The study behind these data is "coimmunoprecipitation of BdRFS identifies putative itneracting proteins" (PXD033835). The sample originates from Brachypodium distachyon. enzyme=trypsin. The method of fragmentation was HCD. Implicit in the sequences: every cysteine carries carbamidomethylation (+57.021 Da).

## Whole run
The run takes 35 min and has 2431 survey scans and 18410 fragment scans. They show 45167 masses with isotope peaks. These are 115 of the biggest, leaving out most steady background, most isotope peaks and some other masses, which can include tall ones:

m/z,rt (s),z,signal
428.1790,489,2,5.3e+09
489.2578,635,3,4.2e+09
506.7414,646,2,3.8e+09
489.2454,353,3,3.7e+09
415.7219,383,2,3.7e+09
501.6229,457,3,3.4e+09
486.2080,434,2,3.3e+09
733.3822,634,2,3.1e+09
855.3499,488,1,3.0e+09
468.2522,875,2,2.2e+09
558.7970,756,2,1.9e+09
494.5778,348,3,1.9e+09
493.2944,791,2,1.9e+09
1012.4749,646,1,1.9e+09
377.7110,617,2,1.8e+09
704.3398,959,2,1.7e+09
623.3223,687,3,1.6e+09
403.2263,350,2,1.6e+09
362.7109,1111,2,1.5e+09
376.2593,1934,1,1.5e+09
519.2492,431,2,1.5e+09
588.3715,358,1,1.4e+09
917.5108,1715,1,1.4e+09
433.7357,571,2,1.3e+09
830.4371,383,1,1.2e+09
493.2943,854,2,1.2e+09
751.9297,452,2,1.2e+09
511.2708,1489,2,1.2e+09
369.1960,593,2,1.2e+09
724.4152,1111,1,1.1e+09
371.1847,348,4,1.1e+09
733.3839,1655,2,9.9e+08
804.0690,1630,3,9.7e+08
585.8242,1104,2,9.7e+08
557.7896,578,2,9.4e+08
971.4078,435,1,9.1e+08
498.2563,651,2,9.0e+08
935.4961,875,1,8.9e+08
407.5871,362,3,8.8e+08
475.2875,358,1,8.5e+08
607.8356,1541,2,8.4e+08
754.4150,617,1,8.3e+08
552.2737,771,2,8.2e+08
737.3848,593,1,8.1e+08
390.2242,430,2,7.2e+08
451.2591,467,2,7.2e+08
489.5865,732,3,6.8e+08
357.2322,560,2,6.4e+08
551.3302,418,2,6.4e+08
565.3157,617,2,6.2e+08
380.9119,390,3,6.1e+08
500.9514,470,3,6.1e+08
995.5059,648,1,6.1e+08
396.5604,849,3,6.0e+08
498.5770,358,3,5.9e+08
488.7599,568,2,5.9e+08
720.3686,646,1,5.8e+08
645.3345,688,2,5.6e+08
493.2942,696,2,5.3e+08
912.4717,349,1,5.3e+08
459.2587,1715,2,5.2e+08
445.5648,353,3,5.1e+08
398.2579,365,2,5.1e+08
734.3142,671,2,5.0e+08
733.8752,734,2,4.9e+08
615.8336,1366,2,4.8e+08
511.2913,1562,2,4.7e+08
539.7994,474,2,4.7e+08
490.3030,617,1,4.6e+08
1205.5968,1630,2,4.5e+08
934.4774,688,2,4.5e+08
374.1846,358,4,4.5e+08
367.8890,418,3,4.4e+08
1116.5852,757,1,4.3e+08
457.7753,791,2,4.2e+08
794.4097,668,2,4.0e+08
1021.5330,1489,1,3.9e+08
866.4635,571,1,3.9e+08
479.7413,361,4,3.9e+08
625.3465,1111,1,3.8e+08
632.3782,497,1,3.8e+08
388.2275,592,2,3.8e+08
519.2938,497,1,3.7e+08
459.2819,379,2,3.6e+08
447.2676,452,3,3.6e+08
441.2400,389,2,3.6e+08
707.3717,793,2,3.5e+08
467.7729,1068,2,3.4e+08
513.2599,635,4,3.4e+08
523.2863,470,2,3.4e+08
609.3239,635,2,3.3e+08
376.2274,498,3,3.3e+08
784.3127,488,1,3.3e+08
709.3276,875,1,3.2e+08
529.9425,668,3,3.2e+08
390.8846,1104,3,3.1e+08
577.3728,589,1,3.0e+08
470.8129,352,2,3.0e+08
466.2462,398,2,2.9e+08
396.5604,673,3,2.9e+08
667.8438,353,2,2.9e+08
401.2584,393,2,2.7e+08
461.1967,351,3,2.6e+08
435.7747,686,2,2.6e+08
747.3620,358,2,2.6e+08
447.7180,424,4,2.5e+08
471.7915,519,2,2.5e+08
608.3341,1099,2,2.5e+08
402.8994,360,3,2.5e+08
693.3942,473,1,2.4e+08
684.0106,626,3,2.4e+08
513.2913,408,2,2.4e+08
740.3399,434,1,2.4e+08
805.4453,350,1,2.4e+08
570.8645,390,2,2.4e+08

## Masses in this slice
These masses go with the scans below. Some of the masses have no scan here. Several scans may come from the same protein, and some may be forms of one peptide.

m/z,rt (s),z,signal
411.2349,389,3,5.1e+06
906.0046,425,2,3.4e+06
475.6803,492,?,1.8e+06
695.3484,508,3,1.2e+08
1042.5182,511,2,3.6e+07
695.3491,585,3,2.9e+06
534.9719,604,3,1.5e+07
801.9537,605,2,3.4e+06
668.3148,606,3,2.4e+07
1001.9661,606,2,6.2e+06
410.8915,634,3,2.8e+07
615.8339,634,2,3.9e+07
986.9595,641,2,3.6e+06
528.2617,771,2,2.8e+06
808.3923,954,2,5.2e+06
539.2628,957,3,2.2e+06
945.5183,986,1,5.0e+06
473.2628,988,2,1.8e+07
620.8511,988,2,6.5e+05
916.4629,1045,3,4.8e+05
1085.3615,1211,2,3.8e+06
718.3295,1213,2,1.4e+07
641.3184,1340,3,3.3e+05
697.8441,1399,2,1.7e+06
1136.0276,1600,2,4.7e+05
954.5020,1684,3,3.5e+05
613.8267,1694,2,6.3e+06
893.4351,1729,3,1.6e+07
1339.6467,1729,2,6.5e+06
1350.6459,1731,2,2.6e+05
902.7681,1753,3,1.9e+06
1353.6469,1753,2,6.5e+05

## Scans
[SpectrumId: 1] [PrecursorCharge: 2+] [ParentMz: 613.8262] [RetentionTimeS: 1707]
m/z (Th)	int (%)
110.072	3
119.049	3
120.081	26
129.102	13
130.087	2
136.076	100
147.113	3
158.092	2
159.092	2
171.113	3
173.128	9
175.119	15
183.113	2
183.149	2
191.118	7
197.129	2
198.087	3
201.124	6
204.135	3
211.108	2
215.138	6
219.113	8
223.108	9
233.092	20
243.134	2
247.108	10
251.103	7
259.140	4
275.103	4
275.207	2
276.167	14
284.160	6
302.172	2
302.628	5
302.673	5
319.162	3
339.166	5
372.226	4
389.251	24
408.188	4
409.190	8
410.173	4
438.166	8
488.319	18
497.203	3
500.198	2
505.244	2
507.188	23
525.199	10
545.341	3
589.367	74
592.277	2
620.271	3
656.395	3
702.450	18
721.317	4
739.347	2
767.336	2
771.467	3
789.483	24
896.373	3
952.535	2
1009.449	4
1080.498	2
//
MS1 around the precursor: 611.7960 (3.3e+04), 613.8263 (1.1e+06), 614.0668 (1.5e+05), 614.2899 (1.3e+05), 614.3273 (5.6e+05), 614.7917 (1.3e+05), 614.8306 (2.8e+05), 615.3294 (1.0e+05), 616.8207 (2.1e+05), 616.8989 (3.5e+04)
Assignments: 175.119 -> y1+; 276.167 -> y2+; 389.251 -> y3+; 488.319 -> y4+; 589.367 -> y5+; 702.450 -> y6+; 789.483 -> y7+; 275.103 -> b2+; 438.166 -> b3+; 525.199 -> b4+; 158.092 -> y1-NH3+; 259.140 -> y2-NH3+; 372.226 -> y3-NH3+; 771.467 -> y7-H2O+; 507.188 -> b4-H2O+; 620.271 -> b5-H2O+; 721.317 -> b6-H2O+; 247.108 -> a2+; 410.173 -> a3+; 497.203 -> a4+; 173.128 -> int. SI-CO; 183.113 -> int. SI-H2O; 197.129 -> int. IT-H2O; 201.124 -> int. SI; 215.138 -> int. IT; 223.108 -> int. YS-CO; 233.092 -> int. YS-H2O; 251.103 -> int. YS; 284.160 -> int. SIT-H2O; 302.172 -> int. SIT; 136.076 -> imm. Y
Candidates, best first:
  (-17.03)-QYYSITVLTR (confidence 0.99)
From: 23 kDa subunit of oxygen evolving system of photosystem II (LOC100827919, I1H3Y8)

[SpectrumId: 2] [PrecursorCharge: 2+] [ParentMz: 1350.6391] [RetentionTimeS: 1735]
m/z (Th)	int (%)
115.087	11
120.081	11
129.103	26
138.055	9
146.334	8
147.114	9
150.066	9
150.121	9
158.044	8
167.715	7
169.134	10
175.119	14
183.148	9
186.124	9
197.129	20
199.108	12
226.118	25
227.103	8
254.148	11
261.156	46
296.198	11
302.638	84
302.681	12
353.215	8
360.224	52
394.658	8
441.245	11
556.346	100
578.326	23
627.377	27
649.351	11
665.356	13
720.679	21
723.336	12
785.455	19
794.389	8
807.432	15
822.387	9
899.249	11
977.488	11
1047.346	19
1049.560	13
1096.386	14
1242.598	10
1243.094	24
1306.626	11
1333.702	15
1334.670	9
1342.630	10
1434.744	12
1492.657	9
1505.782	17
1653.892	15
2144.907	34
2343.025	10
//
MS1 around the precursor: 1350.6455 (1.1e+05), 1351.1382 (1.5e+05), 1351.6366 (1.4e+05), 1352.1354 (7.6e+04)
Assignments: 147.114 -> y1+; 261.156 -> y3+; 360.224 -> y4+; 556.346 -> y6+; 627.377 -> y7+; 785.455 -> y9+; 1049.560 -> y11+; 1333.702 -> y14+; 1434.744 -> y15+; 1505.782 -> y16+; 1242.598 -> y26++; 1096.386 -> b11+; 2144.907 -> b22+; 129.103 -> y1-H2O+; 186.124 -> y2-H2O+; 296.198 -> int. PVV; 353.215 -> int. PVVG; 120.081 -> imm. F; 1243.094 -> y26++ isotope
Candidates, best first:
  TDSEGGFESDAVATANVLESAAPVVGGK + a sodium ion in place of a proton (+21.982 Da) (site open) (confidence 0.40)
From: 23 kDa subunit of oxygen evolving system of photosystem II (LOC100827919, I1H3Y8), if the peptide is right

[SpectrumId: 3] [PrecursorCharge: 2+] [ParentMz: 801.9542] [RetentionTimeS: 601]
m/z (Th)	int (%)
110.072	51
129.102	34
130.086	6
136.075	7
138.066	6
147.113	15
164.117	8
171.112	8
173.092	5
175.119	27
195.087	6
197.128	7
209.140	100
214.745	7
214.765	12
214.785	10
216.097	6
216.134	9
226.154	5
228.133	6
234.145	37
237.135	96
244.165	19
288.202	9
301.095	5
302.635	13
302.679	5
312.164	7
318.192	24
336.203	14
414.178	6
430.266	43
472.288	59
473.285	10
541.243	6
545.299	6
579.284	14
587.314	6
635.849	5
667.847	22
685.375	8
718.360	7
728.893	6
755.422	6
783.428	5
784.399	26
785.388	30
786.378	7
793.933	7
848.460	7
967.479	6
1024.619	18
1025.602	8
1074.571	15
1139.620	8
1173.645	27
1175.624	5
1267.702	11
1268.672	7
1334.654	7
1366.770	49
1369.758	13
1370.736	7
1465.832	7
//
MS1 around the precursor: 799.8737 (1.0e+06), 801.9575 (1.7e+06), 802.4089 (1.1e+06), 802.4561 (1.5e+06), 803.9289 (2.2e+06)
Assignments: 147.113 -> y1+; 234.145 -> y2+; 430.266 -> y4+; 755.422 -> y7+; 1024.619 -> y9+; 1267.702 -> y11+; 1366.770 -> y12+; 1465.832 -> y13+; 237.135 -> b2+; 336.203 -> b3+; 579.284 -> b5+; 848.460 -> b7+; 1074.571 -> b9+; 1173.645 -> b10+; 587.314 -> b10++; 635.849 -> b11++; 1369.758 -> b12+; 685.375 -> b12++; 728.893 -> b13++; 129.102 -> y1-H2O+; 130.086 -> y1-NH3+; 216.134 -> y2-H2O+; 318.192 -> b3-H2O+; 209.140 -> a2+; 197.128 -> int. VP; 228.133 -> int. VQ; 110.072 -> imm. H
Candidates, best first:
  HVVQDLRPEVPVSK (confidence 0.99)
From: Uncharacterized protein (LOC100844071, I1HQH5)

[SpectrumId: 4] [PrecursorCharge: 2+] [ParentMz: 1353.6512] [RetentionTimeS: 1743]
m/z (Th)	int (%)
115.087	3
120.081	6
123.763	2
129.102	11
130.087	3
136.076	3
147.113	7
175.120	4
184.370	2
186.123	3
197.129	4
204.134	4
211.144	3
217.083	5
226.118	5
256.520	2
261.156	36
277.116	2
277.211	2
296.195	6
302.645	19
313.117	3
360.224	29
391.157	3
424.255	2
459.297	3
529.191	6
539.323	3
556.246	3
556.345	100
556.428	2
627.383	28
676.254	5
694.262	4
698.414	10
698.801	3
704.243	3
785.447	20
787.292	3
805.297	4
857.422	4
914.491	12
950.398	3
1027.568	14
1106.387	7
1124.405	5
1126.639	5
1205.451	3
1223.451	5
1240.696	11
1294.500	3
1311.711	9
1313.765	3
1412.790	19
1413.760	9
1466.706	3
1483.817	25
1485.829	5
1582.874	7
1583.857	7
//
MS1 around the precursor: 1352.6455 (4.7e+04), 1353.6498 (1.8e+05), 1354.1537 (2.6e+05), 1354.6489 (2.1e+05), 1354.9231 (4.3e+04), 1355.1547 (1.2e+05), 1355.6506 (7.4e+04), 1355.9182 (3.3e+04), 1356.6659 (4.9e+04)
Assignments: 147.113 -> y1+; 204.134 -> y2+; 261.156 -> y3+; 360.224 -> y4+; 459.297 -> y5+; 556.345 -> y6+; 627.383 -> y7+; 698.414 -> y8+; 785.447 -> y9+; 914.491 -> y10+; 1027.568 -> y11+; 1126.639 -> y12+; 1240.696 -> y13+; 1311.711 -> y14+; 1412.790 -> y15+; 1483.817 -> y16+; 1582.874 -> y17+; 217.083 -> b2+; 694.262 -> b7+; 1124.405 -> b11+; 1223.451 -> b12+; 1294.500 -> b13+; 129.102 -> y1-H2O+; 130.087 -> y1-NH3+; 186.123 -> y2-H2O+; 539.323 -> y6-NH3+; 529.191 -> b6-H2O+; 676.254 -> b7-H2O+; 805.297 -> b8-H2O+; 1106.387 -> b11-H2O+; 1205.451 -> b12-H2O+; 197.129 -> int. PV; 277.116 -> int. FE; 296.195 -> int. PVV; 120.081 -> imm. F
Candidates, best first:
  TDSEGGFES(+27.99)DAVATANVLESAAPVVGGK (confidence 0.90)
From: 23 kDa subunit of oxygen evolving system of photosystem II (LOC100827919, I1H3Y8)

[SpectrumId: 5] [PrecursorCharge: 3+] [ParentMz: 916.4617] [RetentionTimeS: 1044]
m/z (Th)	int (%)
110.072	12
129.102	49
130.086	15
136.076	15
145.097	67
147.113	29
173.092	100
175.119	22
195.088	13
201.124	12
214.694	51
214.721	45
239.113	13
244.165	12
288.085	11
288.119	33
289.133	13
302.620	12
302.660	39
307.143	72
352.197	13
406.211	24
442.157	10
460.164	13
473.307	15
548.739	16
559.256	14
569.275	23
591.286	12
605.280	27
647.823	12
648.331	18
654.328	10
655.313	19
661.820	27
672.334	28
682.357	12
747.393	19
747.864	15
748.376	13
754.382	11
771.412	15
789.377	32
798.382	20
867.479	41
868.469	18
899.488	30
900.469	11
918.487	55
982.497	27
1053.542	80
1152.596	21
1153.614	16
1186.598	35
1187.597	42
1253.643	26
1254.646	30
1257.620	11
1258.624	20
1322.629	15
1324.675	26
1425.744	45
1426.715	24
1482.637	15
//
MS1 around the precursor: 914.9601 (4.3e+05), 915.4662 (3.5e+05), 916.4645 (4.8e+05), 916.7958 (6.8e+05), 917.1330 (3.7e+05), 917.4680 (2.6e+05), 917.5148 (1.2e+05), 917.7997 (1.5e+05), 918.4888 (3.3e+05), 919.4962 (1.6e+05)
Assignments: 147.113 -> y1+; 307.143 -> y2+; 406.211 -> y3+; 569.275 -> y4+; 682.357 -> y5+; 867.479 -> y7+; 982.497 -> y8+; 1053.542 -> y9+; 1152.596 -> y10+; 1253.643 -> y11+; 1324.675 -> y12+; 1425.744 -> y13+; 173.092 -> b2+; 288.119 -> b3+; 460.164 -> b5+; 548.739 -> b11++; 605.280 -> b12++; 1322.629 -> b13+; 661.820 -> b13++; 747.864 -> b15++; 798.382 -> b16++; 129.102 -> y1-H2O+; 130.086 -> y1-NH3+; 289.133 -> y2-H2O+; 654.328 -> y12-NH3++; 442.157 -> b5-H2O+; 789.377 -> b16-H2O++; 145.097 -> a2+; 201.124 -> int. TV; 110.072 -> imm. H; 136.076 -> imm. Y; 1254.646 -> y11+ isotope
Candidates, best first:
  TADGDEGGKHQLITATVADGKLYVCK (confidence 0.99)
From: 23 kDa subunit of oxygen evolving system of photosystem II (LOC100827919, I1H3Y8)

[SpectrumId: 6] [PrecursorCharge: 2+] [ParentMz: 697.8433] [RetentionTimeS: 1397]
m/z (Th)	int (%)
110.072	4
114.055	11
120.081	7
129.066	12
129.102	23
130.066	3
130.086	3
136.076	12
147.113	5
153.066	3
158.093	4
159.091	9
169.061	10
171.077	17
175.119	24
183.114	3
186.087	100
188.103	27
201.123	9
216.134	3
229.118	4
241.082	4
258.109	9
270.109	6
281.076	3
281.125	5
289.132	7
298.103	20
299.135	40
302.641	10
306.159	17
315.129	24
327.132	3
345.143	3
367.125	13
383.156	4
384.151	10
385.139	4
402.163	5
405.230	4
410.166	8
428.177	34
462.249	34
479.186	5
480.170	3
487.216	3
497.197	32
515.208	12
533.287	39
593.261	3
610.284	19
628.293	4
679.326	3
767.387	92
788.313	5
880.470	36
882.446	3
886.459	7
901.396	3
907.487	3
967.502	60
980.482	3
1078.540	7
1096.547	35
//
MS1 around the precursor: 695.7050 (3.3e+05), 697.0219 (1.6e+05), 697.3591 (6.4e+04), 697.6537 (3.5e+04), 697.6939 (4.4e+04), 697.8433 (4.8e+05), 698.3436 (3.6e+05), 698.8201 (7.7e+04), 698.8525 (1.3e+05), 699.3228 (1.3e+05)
Assignments: 175.119 -> y1+; 306.159 -> y2+; 405.230 -> y3+; 462.249 -> y4+; 533.287 -> y5+; 767.387 -> y7+; 880.470 -> y8+; 967.502 -> y9+; 1096.547 -> y10+; 114.055 -> b1+; 171.077 -> b2+; 299.135 -> b3+; 428.177 -> b4+; 515.208 -> b5+; 628.293 -> b6+; 158.093 -> y1-NH3+; 289.132 -> y2-NH3+; 679.326 -> y6-NH3+; 1078.540 -> y10-H2O+; 153.066 -> b2-H2O+; 281.125 -> b3-H2O+; 410.166 -> b4-H2O+; 497.197 -> b5-H2O+; 610.284 -> b6-H2O+; 487.216 -> a5+; 129.066 -> int. AG; 183.114 -> int. SL-H2O; 186.087 -> int. GQ; 201.123 -> int. SL; 258.109 -> int. QE; 315.129 -> int. GQE; 327.132 -> int. QES-H2O; 345.143 -> int. QES; 402.163 -> int. GQES; 136.076 -> imm. Y
Candidates, best first:
  (+42.01)-AGQESLAYAGVMR (confidence 0.99)
From: Uncharacterized protein (LOC100844071, I1HQH5)

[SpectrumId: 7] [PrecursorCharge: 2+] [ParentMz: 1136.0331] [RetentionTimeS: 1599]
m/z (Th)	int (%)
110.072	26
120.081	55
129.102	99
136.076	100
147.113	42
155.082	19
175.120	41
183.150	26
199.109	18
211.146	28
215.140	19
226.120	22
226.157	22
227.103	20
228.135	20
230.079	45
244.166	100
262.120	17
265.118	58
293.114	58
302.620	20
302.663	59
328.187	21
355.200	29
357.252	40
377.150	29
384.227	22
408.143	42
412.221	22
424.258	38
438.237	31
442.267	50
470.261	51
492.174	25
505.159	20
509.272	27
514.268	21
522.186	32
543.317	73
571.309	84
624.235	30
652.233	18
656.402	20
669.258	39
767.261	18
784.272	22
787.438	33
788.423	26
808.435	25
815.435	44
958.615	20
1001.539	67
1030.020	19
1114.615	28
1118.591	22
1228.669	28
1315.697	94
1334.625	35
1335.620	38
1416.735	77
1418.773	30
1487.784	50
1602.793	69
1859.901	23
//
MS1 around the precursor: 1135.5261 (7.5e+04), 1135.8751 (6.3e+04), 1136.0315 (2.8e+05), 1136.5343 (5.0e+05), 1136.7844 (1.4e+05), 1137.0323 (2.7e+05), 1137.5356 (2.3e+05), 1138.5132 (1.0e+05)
Assignments: 147.113 -> y1+; 244.166 -> y2+; 442.267 -> y4+; 543.317 -> y5+; 656.402 -> y6+; 787.438 -> y7+; 1001.539 -> y9+; 1114.615 -> y10+; 1228.669 -> y11+; 1315.697 -> y12+; 1416.735 -> y13+; 1487.784 -> y14+; 1602.793 -> y15+; 293.114 -> b2+; 408.143 -> b3+; 522.186 -> b4+; 669.258 -> b5+; 784.272 -> b6+; 129.102 -> y1-H2O+; 226.157 -> y2-H2O+; 328.187 -> y3-NH3+; 424.258 -> y4-H2O+; 505.159 -> b4-NH3+; 652.233 -> b5-NH3+; 767.261 -> b6-NH3+; 265.118 -> a2+; 199.109 -> int. TP; 215.140 -> int. IT; 228.135 -> int. NL; 230.079 -> int. DN; 262.120 -> int. NF; 492.174 -> int. DNFD; 120.081 -> imm. F; 136.076 -> imm. Y
Candidates, best first:
  YEDNFDATSNLS(+27.99)VMITPTPK (confidence 0.75)
  YEDNFDATSNLSVMIT(+27.99)PTPK (confidence 0.05)
Too few site-determining ions to place the modification firmly.
From: 23 kDa subunit of oxygen evolving system of photosystem II (LOC100827919, I1H3Y8)

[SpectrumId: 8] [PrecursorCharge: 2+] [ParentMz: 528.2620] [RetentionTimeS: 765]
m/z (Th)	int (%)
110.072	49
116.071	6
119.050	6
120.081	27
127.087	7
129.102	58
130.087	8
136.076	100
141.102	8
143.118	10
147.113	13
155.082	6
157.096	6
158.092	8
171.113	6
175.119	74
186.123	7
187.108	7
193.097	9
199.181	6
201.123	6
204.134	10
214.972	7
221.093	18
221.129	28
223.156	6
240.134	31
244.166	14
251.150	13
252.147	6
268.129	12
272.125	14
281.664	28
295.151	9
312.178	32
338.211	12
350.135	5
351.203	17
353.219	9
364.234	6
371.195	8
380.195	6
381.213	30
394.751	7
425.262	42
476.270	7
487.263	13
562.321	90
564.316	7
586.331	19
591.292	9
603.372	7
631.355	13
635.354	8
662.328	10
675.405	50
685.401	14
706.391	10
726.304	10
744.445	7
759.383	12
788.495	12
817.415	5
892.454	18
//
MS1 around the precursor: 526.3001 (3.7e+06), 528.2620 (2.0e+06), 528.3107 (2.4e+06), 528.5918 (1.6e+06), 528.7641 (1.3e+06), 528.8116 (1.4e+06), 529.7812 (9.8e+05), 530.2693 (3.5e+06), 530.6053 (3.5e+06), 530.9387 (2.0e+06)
Assignments: 147.113 -> y1+; 204.134 -> y2+; 351.203 -> y3+; 564.316 -> y5+; 635.354 -> y6+; 706.391 -> y7+; 892.454 -> y9+; 221.093 -> b2+; 350.135 -> b3+; 129.102 -> y1-H2O+; 130.087 -> y1-NH3+; 186.123 -> y2-H2O+; 187.108 -> y2-NH3+; 817.415 -> y8-H2O+; 193.097 -> a2+; 272.125 -> int. EAA; 120.081 -> imm. F; 136.076 -> imm. Y
Candidates, best first:
  YGEAANVFGK (confidence 0.98)
From: 23 kDa subunit of oxygen evolving system of photosystem II (LOC100827919, I1H3Y8)

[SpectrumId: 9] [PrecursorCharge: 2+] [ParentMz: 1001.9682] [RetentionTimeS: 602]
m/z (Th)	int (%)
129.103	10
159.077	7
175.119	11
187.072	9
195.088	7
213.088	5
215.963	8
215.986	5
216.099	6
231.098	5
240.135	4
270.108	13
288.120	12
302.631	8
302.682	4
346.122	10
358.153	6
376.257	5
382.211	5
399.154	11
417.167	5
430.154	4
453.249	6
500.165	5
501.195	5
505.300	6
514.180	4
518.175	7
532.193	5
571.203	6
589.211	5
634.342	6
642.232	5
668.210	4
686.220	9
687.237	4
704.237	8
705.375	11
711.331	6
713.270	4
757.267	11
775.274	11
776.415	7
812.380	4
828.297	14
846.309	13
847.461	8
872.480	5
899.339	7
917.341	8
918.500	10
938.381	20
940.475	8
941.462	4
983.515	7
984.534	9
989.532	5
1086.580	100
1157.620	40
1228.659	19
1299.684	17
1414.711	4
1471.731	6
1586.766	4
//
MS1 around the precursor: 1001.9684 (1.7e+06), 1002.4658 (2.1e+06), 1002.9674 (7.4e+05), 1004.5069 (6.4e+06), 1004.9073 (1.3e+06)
Assignments: 376.257 -> y3+; 505.300 -> y4+; 634.342 -> y5+; 705.375 -> y6+; 776.415 -> y7+; 847.461 -> y8+; 918.500 -> y9+; 989.532 -> y10+; 1086.580 -> y11+; 1157.620 -> y12+; 1228.659 -> y13+; 1299.684 -> y14+; 1414.711 -> y15+; 1471.731 -> y16+; 1586.766 -> y17+; 187.072 -> b2+; 288.120 -> b3+; 417.167 -> b4+; 532.193 -> b5+; 589.211 -> b6+; 704.237 -> b7+; 775.274 -> b8+; 846.309 -> b9+; 917.341 -> b10+; 129.103 -> y1-H2O+; 270.108 -> b3-H2O+; 399.154 -> b4-H2O+; 514.180 -> b5-H2O+; 571.203 -> b6-H2O+; 686.220 -> b7-H2O+; 757.267 -> b8-H2O+; 828.297 -> b9-H2O+; 899.339 -> b10-H2O+; 159.077 -> a2+; 213.088 -> int. TE-H2O; 231.098 -> int. TE; 240.135 -> int. AAP; 346.122 -> int. TED; 382.211 -> int. PAAAA; 453.249 -> int. PAAAAA
Candidates, best first:
  DATEDGDAAAPAAAAAEETKK (confidence 0.99)
From: 40S ribosomal protein S8 (LOC100842054, I1I9Q9)

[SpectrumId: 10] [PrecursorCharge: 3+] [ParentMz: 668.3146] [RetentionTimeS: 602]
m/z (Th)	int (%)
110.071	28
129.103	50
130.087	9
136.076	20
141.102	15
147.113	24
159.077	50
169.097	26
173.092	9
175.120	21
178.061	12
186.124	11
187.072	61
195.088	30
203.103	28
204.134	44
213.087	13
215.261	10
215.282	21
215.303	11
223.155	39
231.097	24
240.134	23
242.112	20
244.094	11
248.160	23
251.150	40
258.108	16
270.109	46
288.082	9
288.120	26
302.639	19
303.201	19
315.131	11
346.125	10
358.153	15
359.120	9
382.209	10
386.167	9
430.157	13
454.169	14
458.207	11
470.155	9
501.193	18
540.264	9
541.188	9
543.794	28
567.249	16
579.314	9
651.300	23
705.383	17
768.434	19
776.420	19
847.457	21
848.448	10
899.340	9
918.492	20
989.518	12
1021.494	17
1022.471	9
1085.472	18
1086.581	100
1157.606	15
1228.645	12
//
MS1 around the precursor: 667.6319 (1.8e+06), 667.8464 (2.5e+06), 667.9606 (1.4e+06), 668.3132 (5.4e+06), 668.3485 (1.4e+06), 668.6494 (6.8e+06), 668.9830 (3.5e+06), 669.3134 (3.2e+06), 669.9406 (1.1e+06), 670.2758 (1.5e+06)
The same neutral mass as scan 9, in a different charge state and at about the same time. Shared peaks include that scan's y6+, y7+, y8+, y9+, y10+, y11+, y12+ and y13+.
Assignments: 147.113 -> y1+; 705.383 -> y6+; 776.420 -> y7+; 847.457 -> y8+; 918.492 -> y9+; 989.518 -> y10+; 1086.581 -> y11+; 543.794 -> y11++; 1157.606 -> y12+; 579.314 -> y12++; 1228.645 -> y13+; 187.072 -> b2+; 288.120 -> b3+; 129.103 -> y1-H2O+; 130.087 -> y1-NH3+; 270.109 -> b3-H2O+; 899.340 -> b10-H2O+; 159.077 -> a2+; 240.134 -> int. AAP; 244.094 -> int. GDA; 258.108 -> int. DAA; 288.082 -> int. DGD; 315.131 -> int. GDAA; 346.125 -> int. TED; 359.120 -> int. DGDA; 382.209 -> int. PAAAA
Candidates, best first:
  DATEDGDAAAPAAAAAEETKK (confidence 0.99)
From: 40S ribosomal protein S8 (LOC100842054, I1I9Q9)

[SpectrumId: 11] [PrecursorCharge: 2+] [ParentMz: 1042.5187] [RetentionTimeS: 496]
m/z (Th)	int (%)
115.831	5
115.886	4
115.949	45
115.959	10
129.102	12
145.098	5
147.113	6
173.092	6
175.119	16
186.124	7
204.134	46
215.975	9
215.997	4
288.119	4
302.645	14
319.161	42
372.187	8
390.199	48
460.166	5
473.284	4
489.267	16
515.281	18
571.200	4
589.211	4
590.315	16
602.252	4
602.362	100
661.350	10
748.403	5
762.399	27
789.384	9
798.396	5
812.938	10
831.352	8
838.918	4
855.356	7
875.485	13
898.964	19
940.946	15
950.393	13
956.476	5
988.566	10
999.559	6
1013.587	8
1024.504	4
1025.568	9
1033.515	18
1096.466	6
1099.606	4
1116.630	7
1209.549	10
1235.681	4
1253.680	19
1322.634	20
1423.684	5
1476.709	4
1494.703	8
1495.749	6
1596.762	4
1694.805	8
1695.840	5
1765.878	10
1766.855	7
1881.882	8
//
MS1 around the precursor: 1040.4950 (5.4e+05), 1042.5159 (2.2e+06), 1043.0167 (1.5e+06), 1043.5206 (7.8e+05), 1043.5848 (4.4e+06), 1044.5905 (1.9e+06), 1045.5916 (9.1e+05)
Against scan 5, the neutral mass is about 663.34 Da lighter. The peaks in common include that scan's b2+, b3+, b5+, b13+ and y1+. Shifted by that mass: that scan's y7+ to 204.134 (y2+ here), y8+ to 319.161 (y3+ here), y9+ to 390.199 (y4+ here), y10+ to 489.267 (y5+ here), y11+ to 590.315 (y6+ here).
Assignments: 147.113 -> y1+; 204.134 -> y2+; 319.161 -> y3+; 390.199 -> y4+; 489.267 -> y5+; 590.315 -> y6+; 661.350 -> y7+; 762.399 -> y8+; 875.485 -> y9+; 988.566 -> y10+; 1116.630 -> y11+; 1253.680 -> y12+; 812.938 -> y16++; 898.964 -> y18++; 956.476 -> y19++; 173.092 -> b2+; 288.119 -> b3+; 460.166 -> b5+; 589.211 -> b6+; 831.352 -> b9+; 1096.466 -> b11+; 1209.549 -> b12+; 1322.634 -> b13+; 1423.684 -> b14+; 1494.703 -> b15+; 1765.878 -> b18+; 940.946 -> b19++; 129.102 -> y1-H2O+; 186.124 -> y2-H2O+; 372.187 -> y4-H2O+; 1099.606 -> y11-NH3+; 1235.681 -> y12-H2O+; 571.200 -> b6-H2O+; 950.393 -> b10-H2O+; 1476.709 -> b15-H2O+; 789.384 -> b16-H2O++; 838.918 -> b17-H2O++; 145.098 -> a2+; 1033.515 -> prec-H2O++
Candidates, best first:
  TADGDEGGKHQLITATVADGK (confidence 0.99)
From: 23 kDa subunit of oxygen evolving system of photosystem II (LOC100827919, I1H3Y8)

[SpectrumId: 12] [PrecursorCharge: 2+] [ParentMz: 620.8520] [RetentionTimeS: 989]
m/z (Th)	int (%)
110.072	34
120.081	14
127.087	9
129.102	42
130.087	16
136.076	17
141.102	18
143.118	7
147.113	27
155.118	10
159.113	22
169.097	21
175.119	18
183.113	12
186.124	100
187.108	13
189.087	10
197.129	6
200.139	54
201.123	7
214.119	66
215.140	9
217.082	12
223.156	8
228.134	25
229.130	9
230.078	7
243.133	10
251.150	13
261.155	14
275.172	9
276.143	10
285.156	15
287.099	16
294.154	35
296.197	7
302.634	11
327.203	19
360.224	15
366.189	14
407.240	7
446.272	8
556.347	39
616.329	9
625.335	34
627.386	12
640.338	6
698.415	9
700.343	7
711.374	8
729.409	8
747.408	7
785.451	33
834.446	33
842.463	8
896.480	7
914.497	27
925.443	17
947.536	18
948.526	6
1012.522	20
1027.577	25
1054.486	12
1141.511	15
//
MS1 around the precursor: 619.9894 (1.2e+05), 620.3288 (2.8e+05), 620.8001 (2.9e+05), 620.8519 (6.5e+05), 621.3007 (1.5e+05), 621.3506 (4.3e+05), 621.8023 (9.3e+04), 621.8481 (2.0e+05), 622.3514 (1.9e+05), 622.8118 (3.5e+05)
Relative to scan 4, this peptide measures about 1465.60 Da lighter. Recurring here: that scan's y3+, y4+, y6+, y7+, y8+, y9+, y10+ and y11+.
Assignments: 147.113 -> y1+; 261.155 -> y3+; 360.224 -> y4+; 556.347 -> y6+; 627.386 -> y7+; 698.415 -> y8+; 785.451 -> y9+; 914.497 -> y10+; 1027.577 -> y11+; 214.119 -> b2+; 327.203 -> b3+; 129.102 -> y1-H2O+; 130.087 -> y1-NH3+; 187.108 -> y2-NH3+; 896.480 -> y10-H2O+; 186.124 -> a2+; 296.197 -> int. PVV
Candidates, best first:
  NVLESAAPVVGGK (confidence 0.99)
From: 23 kDa subunit of oxygen evolving system of photosystem II (LOC100827919, I1H3Y8)

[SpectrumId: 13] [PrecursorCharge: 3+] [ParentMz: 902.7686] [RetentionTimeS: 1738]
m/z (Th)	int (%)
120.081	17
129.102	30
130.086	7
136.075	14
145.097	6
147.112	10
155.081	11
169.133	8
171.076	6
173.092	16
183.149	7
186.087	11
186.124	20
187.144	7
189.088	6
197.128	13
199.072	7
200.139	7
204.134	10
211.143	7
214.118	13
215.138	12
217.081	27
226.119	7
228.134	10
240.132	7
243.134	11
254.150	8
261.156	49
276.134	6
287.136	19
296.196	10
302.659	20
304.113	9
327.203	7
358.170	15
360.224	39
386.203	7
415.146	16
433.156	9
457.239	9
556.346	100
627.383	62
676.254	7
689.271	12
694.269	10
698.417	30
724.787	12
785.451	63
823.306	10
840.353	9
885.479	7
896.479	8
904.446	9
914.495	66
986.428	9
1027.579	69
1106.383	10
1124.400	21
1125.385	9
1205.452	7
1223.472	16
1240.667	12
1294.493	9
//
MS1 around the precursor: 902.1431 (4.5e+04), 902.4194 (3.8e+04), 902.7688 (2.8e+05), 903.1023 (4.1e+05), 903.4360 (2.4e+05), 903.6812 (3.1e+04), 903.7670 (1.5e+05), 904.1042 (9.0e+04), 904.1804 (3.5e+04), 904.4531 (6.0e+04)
The same neutral mass as scan 4, in a different charge state and at about the same time. The peaks in common include that scan's y3+, y4+, y6+, y7+, y8+, y9+, y10+ and y11+.
Assignments: 147.112 -> y1+; 204.134 -> y2+; 261.156 -> y3+; 360.224 -> y4+; 556.346 -> y6+; 627.383 -> y7+; 698.417 -> y8+; 785.451 -> y9+; 914.495 -> y10+; 1027.579 -> y11+; 217.081 -> b2+; 304.113 -> b3+; 433.156 -> b4+; 694.269 -> b7+; 823.306 -> b8+; 1124.400 -> b11+; 1223.472 -> b12+; 1294.493 -> b13+; 129.102 -> y1-H2O+; 130.086 -> y1-NH3+; 186.124 -> y2-H2O+; 896.479 -> y10-H2O+; 199.072 -> b2-H2O+; 415.146 -> b4-H2O+; 676.254 -> b7-H2O+; 1106.383 -> b11-H2O+; 1205.452 -> b12-H2O+; 189.088 -> a2+; 145.097 -> int. AT-CO; 155.081 -> int. AT-H2O; 169.133 -> int. PV-CO; 173.092 -> int. AT; 186.087 -> int. AN; 197.128 -> int. PV; 214.118 -> int. NV; 215.138 -> int. LE-CO; 240.132 -> int. AAP; 243.134 -> int. LE; 287.136 -> int. TAN; 296.196 -> int. PVV; 327.203 -> int. NVL; 358.170 -> int. ATAN; 386.203 -> int. TANV; 120.081 -> imm. F
Candidates, best first:
  TDSEGGFES(+27.99)DAVATANVLESAAPVVGGK (confidence 0.85)
From: 23 kDa subunit of oxygen evolving system of photosystem II (LOC100827919, I1H3Y8)

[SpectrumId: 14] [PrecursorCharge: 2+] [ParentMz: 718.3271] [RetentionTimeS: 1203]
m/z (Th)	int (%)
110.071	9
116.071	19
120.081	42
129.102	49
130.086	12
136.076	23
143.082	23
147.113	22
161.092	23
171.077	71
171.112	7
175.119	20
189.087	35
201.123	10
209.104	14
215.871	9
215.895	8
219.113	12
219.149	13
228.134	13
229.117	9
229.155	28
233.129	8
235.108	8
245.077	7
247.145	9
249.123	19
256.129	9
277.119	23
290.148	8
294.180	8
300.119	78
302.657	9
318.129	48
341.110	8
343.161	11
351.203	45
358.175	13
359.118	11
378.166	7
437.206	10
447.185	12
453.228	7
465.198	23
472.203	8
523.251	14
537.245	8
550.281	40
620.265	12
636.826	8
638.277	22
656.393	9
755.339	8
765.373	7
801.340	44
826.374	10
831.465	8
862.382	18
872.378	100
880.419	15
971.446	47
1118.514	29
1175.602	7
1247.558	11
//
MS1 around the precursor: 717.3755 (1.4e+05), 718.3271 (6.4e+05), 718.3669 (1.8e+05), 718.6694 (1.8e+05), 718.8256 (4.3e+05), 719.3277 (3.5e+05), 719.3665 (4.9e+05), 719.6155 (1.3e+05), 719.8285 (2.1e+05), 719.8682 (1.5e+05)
Assignments: 147.113 -> y1+; 294.180 -> y2+; 351.203 -> y3+; 523.251 -> y5+; 638.277 -> y6+; 801.340 -> y7+; 872.378 -> y8+; 971.446 -> y9+; 1118.514 -> y10+; 1247.558 -> y11+; 189.087 -> b2+; 318.129 -> b3+; 465.198 -> b4+; 129.102 -> y1-H2O+; 130.086 -> y1-NH3+; 620.265 -> y6-H2O+; 171.077 -> b2-H2O+; 300.119 -> b3-H2O+; 447.185 -> b4-H2O+; 161.092 -> a2+; 437.206 -> a4+; 171.112 -> int. VA; 219.149 -> int. FV-CO; 235.108 -> int. AY; 247.145 -> int. FV; 249.123 -> int. EF-CO; 277.119 -> int. EF; 378.166 -> int. TEF; 120.081 -> imm. F; 136.076 -> imm. Y
Candidates, best first:
  STEFVAYS(+27.99)GDGFK (confidence 0.90)
From: 23 kDa subunit of oxygen evolving system of photosystem II (LOC100827919, I1H3Y8)

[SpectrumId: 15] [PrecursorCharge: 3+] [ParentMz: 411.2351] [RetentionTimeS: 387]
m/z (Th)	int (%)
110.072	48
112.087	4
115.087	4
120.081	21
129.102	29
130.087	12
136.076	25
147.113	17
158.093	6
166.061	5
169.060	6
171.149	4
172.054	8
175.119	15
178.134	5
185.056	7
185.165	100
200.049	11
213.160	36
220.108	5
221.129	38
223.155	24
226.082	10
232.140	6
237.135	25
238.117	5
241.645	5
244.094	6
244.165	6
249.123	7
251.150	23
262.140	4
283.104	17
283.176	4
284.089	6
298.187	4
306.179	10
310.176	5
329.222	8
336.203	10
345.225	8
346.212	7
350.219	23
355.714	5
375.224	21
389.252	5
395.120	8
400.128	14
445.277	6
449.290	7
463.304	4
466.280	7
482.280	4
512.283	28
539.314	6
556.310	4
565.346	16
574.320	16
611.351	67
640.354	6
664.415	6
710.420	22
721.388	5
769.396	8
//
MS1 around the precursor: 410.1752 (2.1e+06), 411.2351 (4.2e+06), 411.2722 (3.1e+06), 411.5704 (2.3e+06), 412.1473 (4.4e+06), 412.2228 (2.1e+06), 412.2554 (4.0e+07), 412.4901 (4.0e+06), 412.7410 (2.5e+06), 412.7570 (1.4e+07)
Assignments: 175.119 -> y1+; 232.140 -> y2+; 345.225 -> y3+; 482.280 -> y4+; 241.645 -> y4++; 640.354 -> y6+; 769.396 -> y7+; 251.150 -> b2+; 463.304 -> b4+; 158.093 -> y1-NH3+; 223.155 -> a2+; 110.072 -> imm. H; 112.087 -> imm. R-NH3
Candidates, best first:
  HILVETGHIGR (confidence 0.98)
From: polyribonucleotide nucleotidyltransferase (LOC100824934, I1H3D7)

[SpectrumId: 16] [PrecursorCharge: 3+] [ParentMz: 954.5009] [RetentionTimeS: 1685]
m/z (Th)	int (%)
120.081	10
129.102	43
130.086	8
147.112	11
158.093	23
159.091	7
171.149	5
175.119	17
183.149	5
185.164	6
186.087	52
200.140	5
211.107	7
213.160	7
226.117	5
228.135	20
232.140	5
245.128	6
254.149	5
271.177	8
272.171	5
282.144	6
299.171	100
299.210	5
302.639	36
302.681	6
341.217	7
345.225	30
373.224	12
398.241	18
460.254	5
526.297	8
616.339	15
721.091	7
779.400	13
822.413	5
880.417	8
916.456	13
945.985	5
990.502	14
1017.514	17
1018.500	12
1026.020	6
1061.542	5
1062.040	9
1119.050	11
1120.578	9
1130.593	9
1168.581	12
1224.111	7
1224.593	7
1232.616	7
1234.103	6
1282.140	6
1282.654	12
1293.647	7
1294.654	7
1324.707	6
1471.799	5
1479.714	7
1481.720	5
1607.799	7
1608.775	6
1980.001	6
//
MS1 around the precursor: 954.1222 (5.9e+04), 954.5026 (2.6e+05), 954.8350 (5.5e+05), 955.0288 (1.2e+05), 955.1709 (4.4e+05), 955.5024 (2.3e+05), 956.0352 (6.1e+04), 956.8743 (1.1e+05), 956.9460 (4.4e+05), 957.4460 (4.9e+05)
Assignments: 175.119 -> y1+; 232.140 -> y2+; 345.225 -> y3+; 460.254 -> y4+; 616.339 -> y6+; 779.400 -> y7+; 916.456 -> y8+; 1017.514 -> y9+; 1130.593 -> y10+; 1293.647 -> y11+; 1479.714 -> y12+; 1607.799 -> y13+; 1980.001 -> y16+; 990.502 -> y16++; 1026.020 -> y17++; 1061.542 -> y18++; 1119.050 -> y19++; 1168.581 -> y20++; 1232.616 -> y21++; 1282.140 -> y22++; 186.087 -> b2+; 299.171 -> b3+; 398.241 -> b4+; 526.297 -> b5+; 1224.111 -> y21-NH3++; 282.144 -> b3-NH3+; 158.093 -> a2+; 271.177 -> a3+; 185.164 -> int. IV-CO; 200.140 -> int. VQ-CO; 213.160 -> int. IV; 228.135 -> int. VQ; 245.128 -> int. PF; 341.217 -> int. IVQ; 373.224 -> int. PFK; 120.081 -> imm. F; 159.091 -> imm. W; 1062.040 -> y18++ isotope; 1294.654 -> y11+ isotope
Candidates, best first:
  NAIVQVDAAPFKQWYLTHYGVDIGR (confidence 0.99)
From: 40S ribosomal protein S8 (LOC100842054, I1I9Q9)

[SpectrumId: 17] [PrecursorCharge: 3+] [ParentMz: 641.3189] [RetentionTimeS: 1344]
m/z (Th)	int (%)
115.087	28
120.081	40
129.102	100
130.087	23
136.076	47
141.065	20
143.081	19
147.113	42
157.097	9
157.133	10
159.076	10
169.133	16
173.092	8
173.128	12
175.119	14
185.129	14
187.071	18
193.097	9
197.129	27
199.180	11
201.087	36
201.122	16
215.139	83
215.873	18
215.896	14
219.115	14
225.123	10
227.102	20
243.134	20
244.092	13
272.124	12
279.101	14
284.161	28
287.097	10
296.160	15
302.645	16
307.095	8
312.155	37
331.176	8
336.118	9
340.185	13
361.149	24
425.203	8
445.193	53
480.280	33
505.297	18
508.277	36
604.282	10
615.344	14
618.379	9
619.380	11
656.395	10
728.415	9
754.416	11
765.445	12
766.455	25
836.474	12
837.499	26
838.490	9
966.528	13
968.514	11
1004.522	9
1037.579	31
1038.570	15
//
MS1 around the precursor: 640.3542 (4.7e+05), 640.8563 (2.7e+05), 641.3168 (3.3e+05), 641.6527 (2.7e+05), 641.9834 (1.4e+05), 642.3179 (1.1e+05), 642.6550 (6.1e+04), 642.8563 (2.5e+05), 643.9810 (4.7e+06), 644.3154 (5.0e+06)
Assignments: 147.113 -> y1+; 604.282 -> y4+; 302.645 -> y4++; 187.071 -> b2+; 244.092 -> b3+; 129.102 -> y1-H2O+; 130.087 -> y1-NH3+; 159.076 -> a2+; 120.081 -> imm. F; 136.076 -> imm. Y
Candidates, best first:
  ADGYILEGKELEFYM(+15.99)K (confidence 0.90)
From: 40S ribosomal protein S8 (LOC100842054, I1I9Q9)

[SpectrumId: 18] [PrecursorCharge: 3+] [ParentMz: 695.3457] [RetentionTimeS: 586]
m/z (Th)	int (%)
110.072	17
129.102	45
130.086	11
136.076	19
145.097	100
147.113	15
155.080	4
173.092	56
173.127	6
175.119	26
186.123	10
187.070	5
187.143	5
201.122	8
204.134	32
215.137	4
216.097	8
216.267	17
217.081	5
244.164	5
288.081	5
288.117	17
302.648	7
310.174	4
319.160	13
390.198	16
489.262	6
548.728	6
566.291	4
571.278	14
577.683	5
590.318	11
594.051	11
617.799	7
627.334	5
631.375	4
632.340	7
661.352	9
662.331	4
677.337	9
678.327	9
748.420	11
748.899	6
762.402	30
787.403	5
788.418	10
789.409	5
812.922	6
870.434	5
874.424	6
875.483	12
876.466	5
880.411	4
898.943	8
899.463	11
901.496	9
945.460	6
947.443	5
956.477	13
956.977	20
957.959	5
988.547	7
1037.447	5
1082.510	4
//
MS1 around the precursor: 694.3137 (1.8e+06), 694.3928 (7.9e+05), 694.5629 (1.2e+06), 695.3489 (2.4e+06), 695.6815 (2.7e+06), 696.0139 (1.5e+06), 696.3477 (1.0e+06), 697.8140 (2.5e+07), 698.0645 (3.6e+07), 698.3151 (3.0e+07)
Same neutral mass as scan 11, at another charge. Shared peaks include that scan's y5+, y6+, y7+, y8+, y9+, y16++, y18++ and y19++.
Assignments: 147.113 -> y1+; 204.134 -> y2+; 319.160 -> y3+; 390.198 -> y4+; 489.262 -> y5+; 590.318 -> y6+; 661.352 -> y7+; 762.402 -> y8+; 875.483 -> y9+; 627.334 -> y12++; 748.420 -> y15++; 812.922 -> y16++; 870.434 -> y17++; 898.943 -> y18++; 956.477 -> y19++; 173.092 -> b2+; 288.117 -> b3+; 548.728 -> b11++; 129.102 -> y1-H2O+; 130.086 -> y1-NH3+; 186.123 -> y2-H2O+; 155.080 -> b2-H2O+; 874.424 -> b18-H2O++; 145.097 -> a2+; 173.127 -> int. TV-CO; 187.070 -> int. AD; 187.143 -> int. IT-CO; 201.122 -> int. TV; 215.137 -> int. IT; 288.081 -> int. DGD; 110.072 -> imm. H; 956.977 -> y19++ isotope
Candidates, best first:
  TADGDEGGKHQLITATVADGK (confidence 0.99)
From: 23 kDa subunit of oxygen evolving system of photosystem II (LOC100827919, I1H3Y8)

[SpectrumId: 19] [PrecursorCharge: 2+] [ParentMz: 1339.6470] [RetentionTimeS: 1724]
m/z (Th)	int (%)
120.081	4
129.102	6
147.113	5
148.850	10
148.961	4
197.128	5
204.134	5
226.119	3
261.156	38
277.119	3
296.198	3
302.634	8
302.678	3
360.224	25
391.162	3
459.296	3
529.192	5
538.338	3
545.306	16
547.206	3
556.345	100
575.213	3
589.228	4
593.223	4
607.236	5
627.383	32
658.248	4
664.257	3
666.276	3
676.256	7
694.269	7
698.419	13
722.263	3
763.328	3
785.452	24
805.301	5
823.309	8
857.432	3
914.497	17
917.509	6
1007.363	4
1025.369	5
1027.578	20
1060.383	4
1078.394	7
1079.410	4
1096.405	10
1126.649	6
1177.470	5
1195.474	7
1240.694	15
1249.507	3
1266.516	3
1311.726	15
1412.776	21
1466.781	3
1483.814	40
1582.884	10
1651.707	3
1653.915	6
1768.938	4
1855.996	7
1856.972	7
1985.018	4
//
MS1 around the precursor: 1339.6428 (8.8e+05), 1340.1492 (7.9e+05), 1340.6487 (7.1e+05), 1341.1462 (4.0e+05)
Relative to scan 13, the neutral mass is about 28.00 Da lighter. Shared peaks include that scan's y3+, y4+, y6+, y7+, y8+, y9+, y10+ and y11+. Shifted by that mass: scan 13's b11+ to 1096.405, b12+ to 1195.474, b13+ to 1266.516.
Assignments: 147.113 -> y1+; 204.134 -> y2+; 261.156 -> y3+; 360.224 -> y4+; 459.296 -> y5+; 556.345 -> y6+; 627.383 -> y7+; 698.419 -> y8+; 785.452 -> y9+; 914.497 -> y10+; 1027.578 -> y11+; 1126.649 -> y12+; 1240.694 -> y13+; 1311.726 -> y14+; 1412.776 -> y15+; 1483.814 -> y16+; 1582.884 -> y17+; 1653.915 -> y18+; 1768.938 -> y19+; 1985.018 -> y21+; 694.269 -> b7+; 823.309 -> b8+; 1025.369 -> b10+; 1096.405 -> b11+; 1195.474 -> b12+; 1266.516 -> b13+; 1651.707 -> b17+; 129.102 -> y1-H2O+; 1466.781 -> y16-NH3+; 529.192 -> b6-H2O+; 676.256 -> b7-H2O+; 805.301 -> b8-H2O+; 1007.363 -> b10-H2O+; 1078.394 -> b11-H2O+; 1177.470 -> b12-H2O+; 666.276 -> a7+; 197.128 -> int. PV; 277.119 -> int. FE; 296.198 -> int. PVV; 391.162 -> int. EGGF; 120.081 -> imm. F
Candidates, best first:
  TDSEGGFESDAVATANVLESAAPVVGGK (confidence 0.99)
From: 23 kDa subunit of oxygen evolving system of photosystem II (LOC100827919, I1H3Y8)

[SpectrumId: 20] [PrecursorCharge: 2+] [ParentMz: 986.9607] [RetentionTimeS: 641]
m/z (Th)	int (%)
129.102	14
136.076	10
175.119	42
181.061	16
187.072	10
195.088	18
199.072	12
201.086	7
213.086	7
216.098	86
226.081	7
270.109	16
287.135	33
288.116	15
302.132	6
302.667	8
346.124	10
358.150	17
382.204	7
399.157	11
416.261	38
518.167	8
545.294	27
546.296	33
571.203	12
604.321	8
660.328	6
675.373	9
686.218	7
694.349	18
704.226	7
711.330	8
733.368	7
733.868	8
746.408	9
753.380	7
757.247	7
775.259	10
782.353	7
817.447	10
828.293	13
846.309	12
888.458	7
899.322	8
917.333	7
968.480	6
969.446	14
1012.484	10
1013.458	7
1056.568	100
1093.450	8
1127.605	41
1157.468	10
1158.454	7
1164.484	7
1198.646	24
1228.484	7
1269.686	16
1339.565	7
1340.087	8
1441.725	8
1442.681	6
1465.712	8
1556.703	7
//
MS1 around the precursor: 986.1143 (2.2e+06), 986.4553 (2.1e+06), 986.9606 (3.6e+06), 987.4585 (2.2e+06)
Assignments: 604.321 -> y5+; 675.373 -> y6+; 746.408 -> y7+; 817.447 -> y8+; 1056.568 -> y11+; 1127.605 -> y12+; 1198.646 -> y13+; 1269.686 -> y14+; 1441.725 -> y16+; 187.072 -> b2+; 288.116 -> b3+; 704.226 -> b7+; 775.259 -> b8+; 846.309 -> b9+; 917.333 -> b10+; 129.102 -> y1-H2O+; 270.109 -> b3-H2O+; 399.157 -> b4-H2O+; 571.203 -> b6-H2O+; 686.218 -> b7-H2O+; 828.293 -> b9-H2O+; 899.322 -> b10-H2O+; 302.132 -> int. ATE; 346.124 -> int. TED
Candidates, best first:
  DATEDGDAAAPAAAAAEEAKK (confidence 0.99)
From: a variant or close relative of 40S ribosomal protein S8 (LOC100842054, I1I9Q9)

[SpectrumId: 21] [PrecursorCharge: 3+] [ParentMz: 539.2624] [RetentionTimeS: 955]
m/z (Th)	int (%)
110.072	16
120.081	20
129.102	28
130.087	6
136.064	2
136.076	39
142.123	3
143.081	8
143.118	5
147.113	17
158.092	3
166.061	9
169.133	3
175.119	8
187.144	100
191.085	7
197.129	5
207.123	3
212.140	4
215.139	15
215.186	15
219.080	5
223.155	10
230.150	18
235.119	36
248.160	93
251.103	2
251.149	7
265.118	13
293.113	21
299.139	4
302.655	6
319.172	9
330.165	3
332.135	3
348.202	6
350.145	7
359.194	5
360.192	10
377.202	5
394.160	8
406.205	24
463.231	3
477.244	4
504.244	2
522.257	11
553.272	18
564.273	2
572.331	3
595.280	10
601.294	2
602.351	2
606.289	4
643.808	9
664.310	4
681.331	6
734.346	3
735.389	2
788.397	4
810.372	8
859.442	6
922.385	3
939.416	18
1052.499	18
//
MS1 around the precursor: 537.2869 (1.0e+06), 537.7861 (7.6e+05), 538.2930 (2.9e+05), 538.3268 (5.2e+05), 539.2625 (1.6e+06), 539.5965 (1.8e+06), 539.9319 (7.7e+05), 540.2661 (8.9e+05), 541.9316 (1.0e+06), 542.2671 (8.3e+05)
Assignments: 175.119 -> y1+; 319.172 -> y3+; 406.205 -> y4+; 553.272 -> y5+; 681.331 -> y6+; 810.372 -> y7+; 939.416 -> y8+; 1052.499 -> y9+; 595.280 -> y10++; 643.808 -> y11++; 215.139 -> b2+; 330.165 -> b3+; 564.273 -> b5+; 158.092 -> y1-NH3+; 664.310 -> y6-NH3+; 922.385 -> y8-NH3+; 197.129 -> b2-H2O+; 788.397 -> b7-H2O+; 187.144 -> a2+; 207.123 -> int. PH-CO; 223.155 -> int. HI-CO; 235.119 -> int. PH; 251.149 -> int. HI; 348.202 -> int. PHI; 350.145 -> int. DPH; 463.231 -> int. LDPH; 477.244 -> int. PHIE; 606.289 -> int. PHIEE; 734.346 -> int. PHIEEQ; 110.072 -> imm. H; 120.081 -> imm. F
Candidates, best first:
  TLDPHIEEQFSSGR (confidence 0.99)
From: 40S ribosomal protein S8 (LOC100842054, I1I9Q9)

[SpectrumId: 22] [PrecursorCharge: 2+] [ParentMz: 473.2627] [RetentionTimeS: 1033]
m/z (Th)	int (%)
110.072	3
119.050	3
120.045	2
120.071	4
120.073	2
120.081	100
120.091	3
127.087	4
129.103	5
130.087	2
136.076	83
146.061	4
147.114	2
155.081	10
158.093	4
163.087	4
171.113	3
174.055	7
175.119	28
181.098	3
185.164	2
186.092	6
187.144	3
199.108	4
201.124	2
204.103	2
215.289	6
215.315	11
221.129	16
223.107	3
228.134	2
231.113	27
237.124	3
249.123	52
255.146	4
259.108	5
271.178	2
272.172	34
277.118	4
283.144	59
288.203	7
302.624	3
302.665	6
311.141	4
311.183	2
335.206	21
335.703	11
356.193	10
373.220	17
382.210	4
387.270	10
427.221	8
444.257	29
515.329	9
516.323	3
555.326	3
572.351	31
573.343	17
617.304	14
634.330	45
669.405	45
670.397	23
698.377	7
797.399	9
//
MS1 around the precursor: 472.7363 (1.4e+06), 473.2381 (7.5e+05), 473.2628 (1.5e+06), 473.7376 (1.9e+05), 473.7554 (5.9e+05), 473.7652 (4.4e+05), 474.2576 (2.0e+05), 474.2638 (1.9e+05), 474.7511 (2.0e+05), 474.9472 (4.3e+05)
Assignments: 175.119 -> y1+; 288.203 -> y2+; 387.270 -> y3+; 515.329 -> y4+; 572.351 -> y5+; 669.405 -> y6+; 335.206 -> y6++; 277.118 -> b2+; 158.093 -> y1-NH3+; 271.178 -> y2-NH3+; 555.326 -> y5-NH3+; 259.108 -> b2-H2O+; 249.123 -> a2+; 382.210 -> int. PGQV; 120.081 -> imm. F
Candidates, best first:
  EFPGQVLR (confidence 0.99)
From: 23 kDa subunit of oxygen evolving system of photosystem II (LOC100827919, I1H3Y8)

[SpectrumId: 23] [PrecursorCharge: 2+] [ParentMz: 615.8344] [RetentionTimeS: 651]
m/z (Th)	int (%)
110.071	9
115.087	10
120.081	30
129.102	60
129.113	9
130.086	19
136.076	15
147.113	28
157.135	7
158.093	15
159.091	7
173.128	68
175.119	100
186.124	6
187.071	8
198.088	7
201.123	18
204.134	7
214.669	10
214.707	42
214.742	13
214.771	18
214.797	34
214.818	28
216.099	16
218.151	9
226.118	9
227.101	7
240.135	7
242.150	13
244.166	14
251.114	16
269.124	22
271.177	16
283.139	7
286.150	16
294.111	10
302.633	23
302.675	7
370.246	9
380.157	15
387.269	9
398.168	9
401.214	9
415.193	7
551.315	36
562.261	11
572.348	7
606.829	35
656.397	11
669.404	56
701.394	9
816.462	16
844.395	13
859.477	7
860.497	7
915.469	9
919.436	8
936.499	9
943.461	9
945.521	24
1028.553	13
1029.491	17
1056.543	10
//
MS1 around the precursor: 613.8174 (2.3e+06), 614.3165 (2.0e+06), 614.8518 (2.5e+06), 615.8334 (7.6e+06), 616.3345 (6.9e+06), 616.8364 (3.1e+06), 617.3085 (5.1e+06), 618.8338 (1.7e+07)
Compared with scan 22, this peptide measures about 285.14 Da heavier. The peaks in common include scan 22's y1+, y3+, y5+ and y6+. Shifted by that mass: that scan's b2+ to 562.261 (b4+ here).
Assignments: 175.119 -> y1+; 387.269 -> y3+; 572.348 -> y5+; 669.404 -> y6+; 816.462 -> y7+; 945.521 -> y8+; 551.315 -> y9++; 286.150 -> b2+; 415.193 -> b3+; 562.261 -> b4+; 844.395 -> b7+; 943.461 -> b8+; 1056.543 -> b9+; 158.093 -> y1-NH3+; 271.177 -> y2-NH3+; 370.246 -> y3-NH3+; 269.124 -> b2-NH3+; 398.168 -> b3-NH3+; 915.469 -> a8+; 1028.553 -> a9+; 606.829 -> prec-H2O++; 283.139 -> int. PGQ; 120.081 -> imm. F; 129.113 -> imm. R
Candidates, best first:
  EREFPGQVLR (confidence 0.99)
From: 23 kDa subunit of oxygen evolving system of photosystem II (LOC100827919, I1H3Y8)

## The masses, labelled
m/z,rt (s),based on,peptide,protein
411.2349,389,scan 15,HILVETGHIGR,polyribonucleotide nucleotidyltransferase (I1H3D7)
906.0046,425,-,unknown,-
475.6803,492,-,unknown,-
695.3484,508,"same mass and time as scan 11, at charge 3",TADGDEGGKHQLITATVADGK,23 kDa subunit of oxygen evolving system of photosystem II (I1H3Y8)
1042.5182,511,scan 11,TADGDEGGKHQLITATVADGK,23 kDa subunit of oxygen evolving system of photosystem II (I1H3Y8)
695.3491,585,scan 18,TADGDEGGKHQLITATVADGK,23 kDa subunit of oxygen evolving system of photosystem II (I1H3Y8)
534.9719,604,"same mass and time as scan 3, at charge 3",HVVQDLRPEVPVSK,Uncharacterized protein (I1HQH5)
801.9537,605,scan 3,HVVQDLRPEVPVSK,Uncharacterized protein (I1HQH5)
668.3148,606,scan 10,DATEDGDAAAPAAAAAEETKK,40S ribosomal protein S8 (I1I9Q9)
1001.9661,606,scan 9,DATEDGDAAAPAAAAAEETKK,40S ribosomal protein S8 (I1I9Q9)
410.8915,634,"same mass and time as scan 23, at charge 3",EREFPGQVLR,23 kDa subunit of oxygen evolving system of photosystem II (I1H3Y8)
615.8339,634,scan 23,EREFPGQVLR,23 kDa subunit of oxygen evolving system of photosystem II (I1H3Y8)
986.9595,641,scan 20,DATEDGDAAAPAAAAAEEAKK,a variant or close relative of 40S ribosomal protein S8 (I1I9Q9)
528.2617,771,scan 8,YGEAANVFGK,23 kDa subunit of oxygen evolving system of photosystem II (I1H3Y8)
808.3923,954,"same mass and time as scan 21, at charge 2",TLDPHIEEQFSSGR,40S ribosomal protein S8 (I1I9Q9)
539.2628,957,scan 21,TLDPHIEEQFSSGR,40S ribosomal protein S8 (I1I9Q9)
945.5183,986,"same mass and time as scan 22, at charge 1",EFPGQVLR,23 kDa subunit of oxygen evolving system of photosystem II (I1H3Y8)
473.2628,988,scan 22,EFPGQVLR,23 kDa subunit of oxygen evolving system of photosystem II (I1H3Y8)
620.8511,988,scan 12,NVLESAAPVVGGK,23 kDa subunit of oxygen evolving system of photosystem II (I1H3Y8)
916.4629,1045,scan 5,TADGDEGGKHQLITATVADGKLYVCK,23 kDa subunit of oxygen evolving system of photosystem II (I1H3Y8)
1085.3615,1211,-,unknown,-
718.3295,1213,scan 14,STEFVAYS(+27.99)GDGFK,23 kDa subunit of oxygen evolving system of photosystem II (I1H3Y8)
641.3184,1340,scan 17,ADGYILEGKELEFYM(+15.99)K,40S ribosomal protein S8 (I1I9Q9)
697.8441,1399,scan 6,(+42.01)-AGQESLAYAGVMR,Uncharacterized protein (I1HQH5)
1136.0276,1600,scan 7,YEDNFDATSNLS(+27.99)VMITPTPK (site uncertain),23 kDa subunit of oxygen evolving system of photosystem II (I1H3Y8)
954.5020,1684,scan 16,NAIVQVDAAPFKQWYLTHYGVDIGR,40S ribosomal protein S8 (I1I9Q9)
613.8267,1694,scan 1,(-17.03)-QYYSITVLTR,23 kDa subunit of oxygen evolving system of photosystem II (I1H3Y8)
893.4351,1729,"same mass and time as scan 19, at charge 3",TDSEGGFESDAVATANVLESAAPVVGGK,23 kDa subunit of oxygen evolving system of photosystem II (I1H3Y8)
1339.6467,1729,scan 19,TDSEGGFESDAVATANVLESAAPVVGGK,23 kDa subunit of oxygen evolving system of photosystem II (I1H3Y8)
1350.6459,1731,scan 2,TDSEGGFESDAVATANVLESAAPVVGGK + a sodium ion in place of a proton (+21.982 Da) (site open) (only a guess),"23 kDa subunit of oxygen evolving system of photosystem II (I1H3Y8), if the peptide is right"
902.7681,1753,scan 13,TDSEGGFES(+27.99)DAVATANVLESAAPVVGGK,23 kDa subunit of oxygen evolving system of photosystem II (I1H3Y8)
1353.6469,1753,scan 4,TDSEGGFES(+27.99)DAVATANVLESAAPVVGGK,23 kDa subunit of oxygen evolving system of photosystem II (I1H3Y8)

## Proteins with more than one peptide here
- Scans 1, 4, 5, 7, 8, 11, 12, 13, 14, 18, 19, 22 and 23: 10 peptides of 23 kDa subunit of oxygen evolving system of photosystem II (LOC100827919, I1H3Y8). These scans cover residues 70-79, 82-94, 106-135 and 164-227 of its 253 residues. Scan 2 may belong here too.
- Scans 3 and 6: 2 peptides of Uncharacterized protein (LOC100844071, I1HQH5). These scans cover residues 2-14 and 279-292 of its 331 residues.
- Scans 9, 10, 16, 17, 20 and 21: 5 peptides of 40S ribosomal protein S8 (LOC100842054, I1I9Q9) or of its close relatives.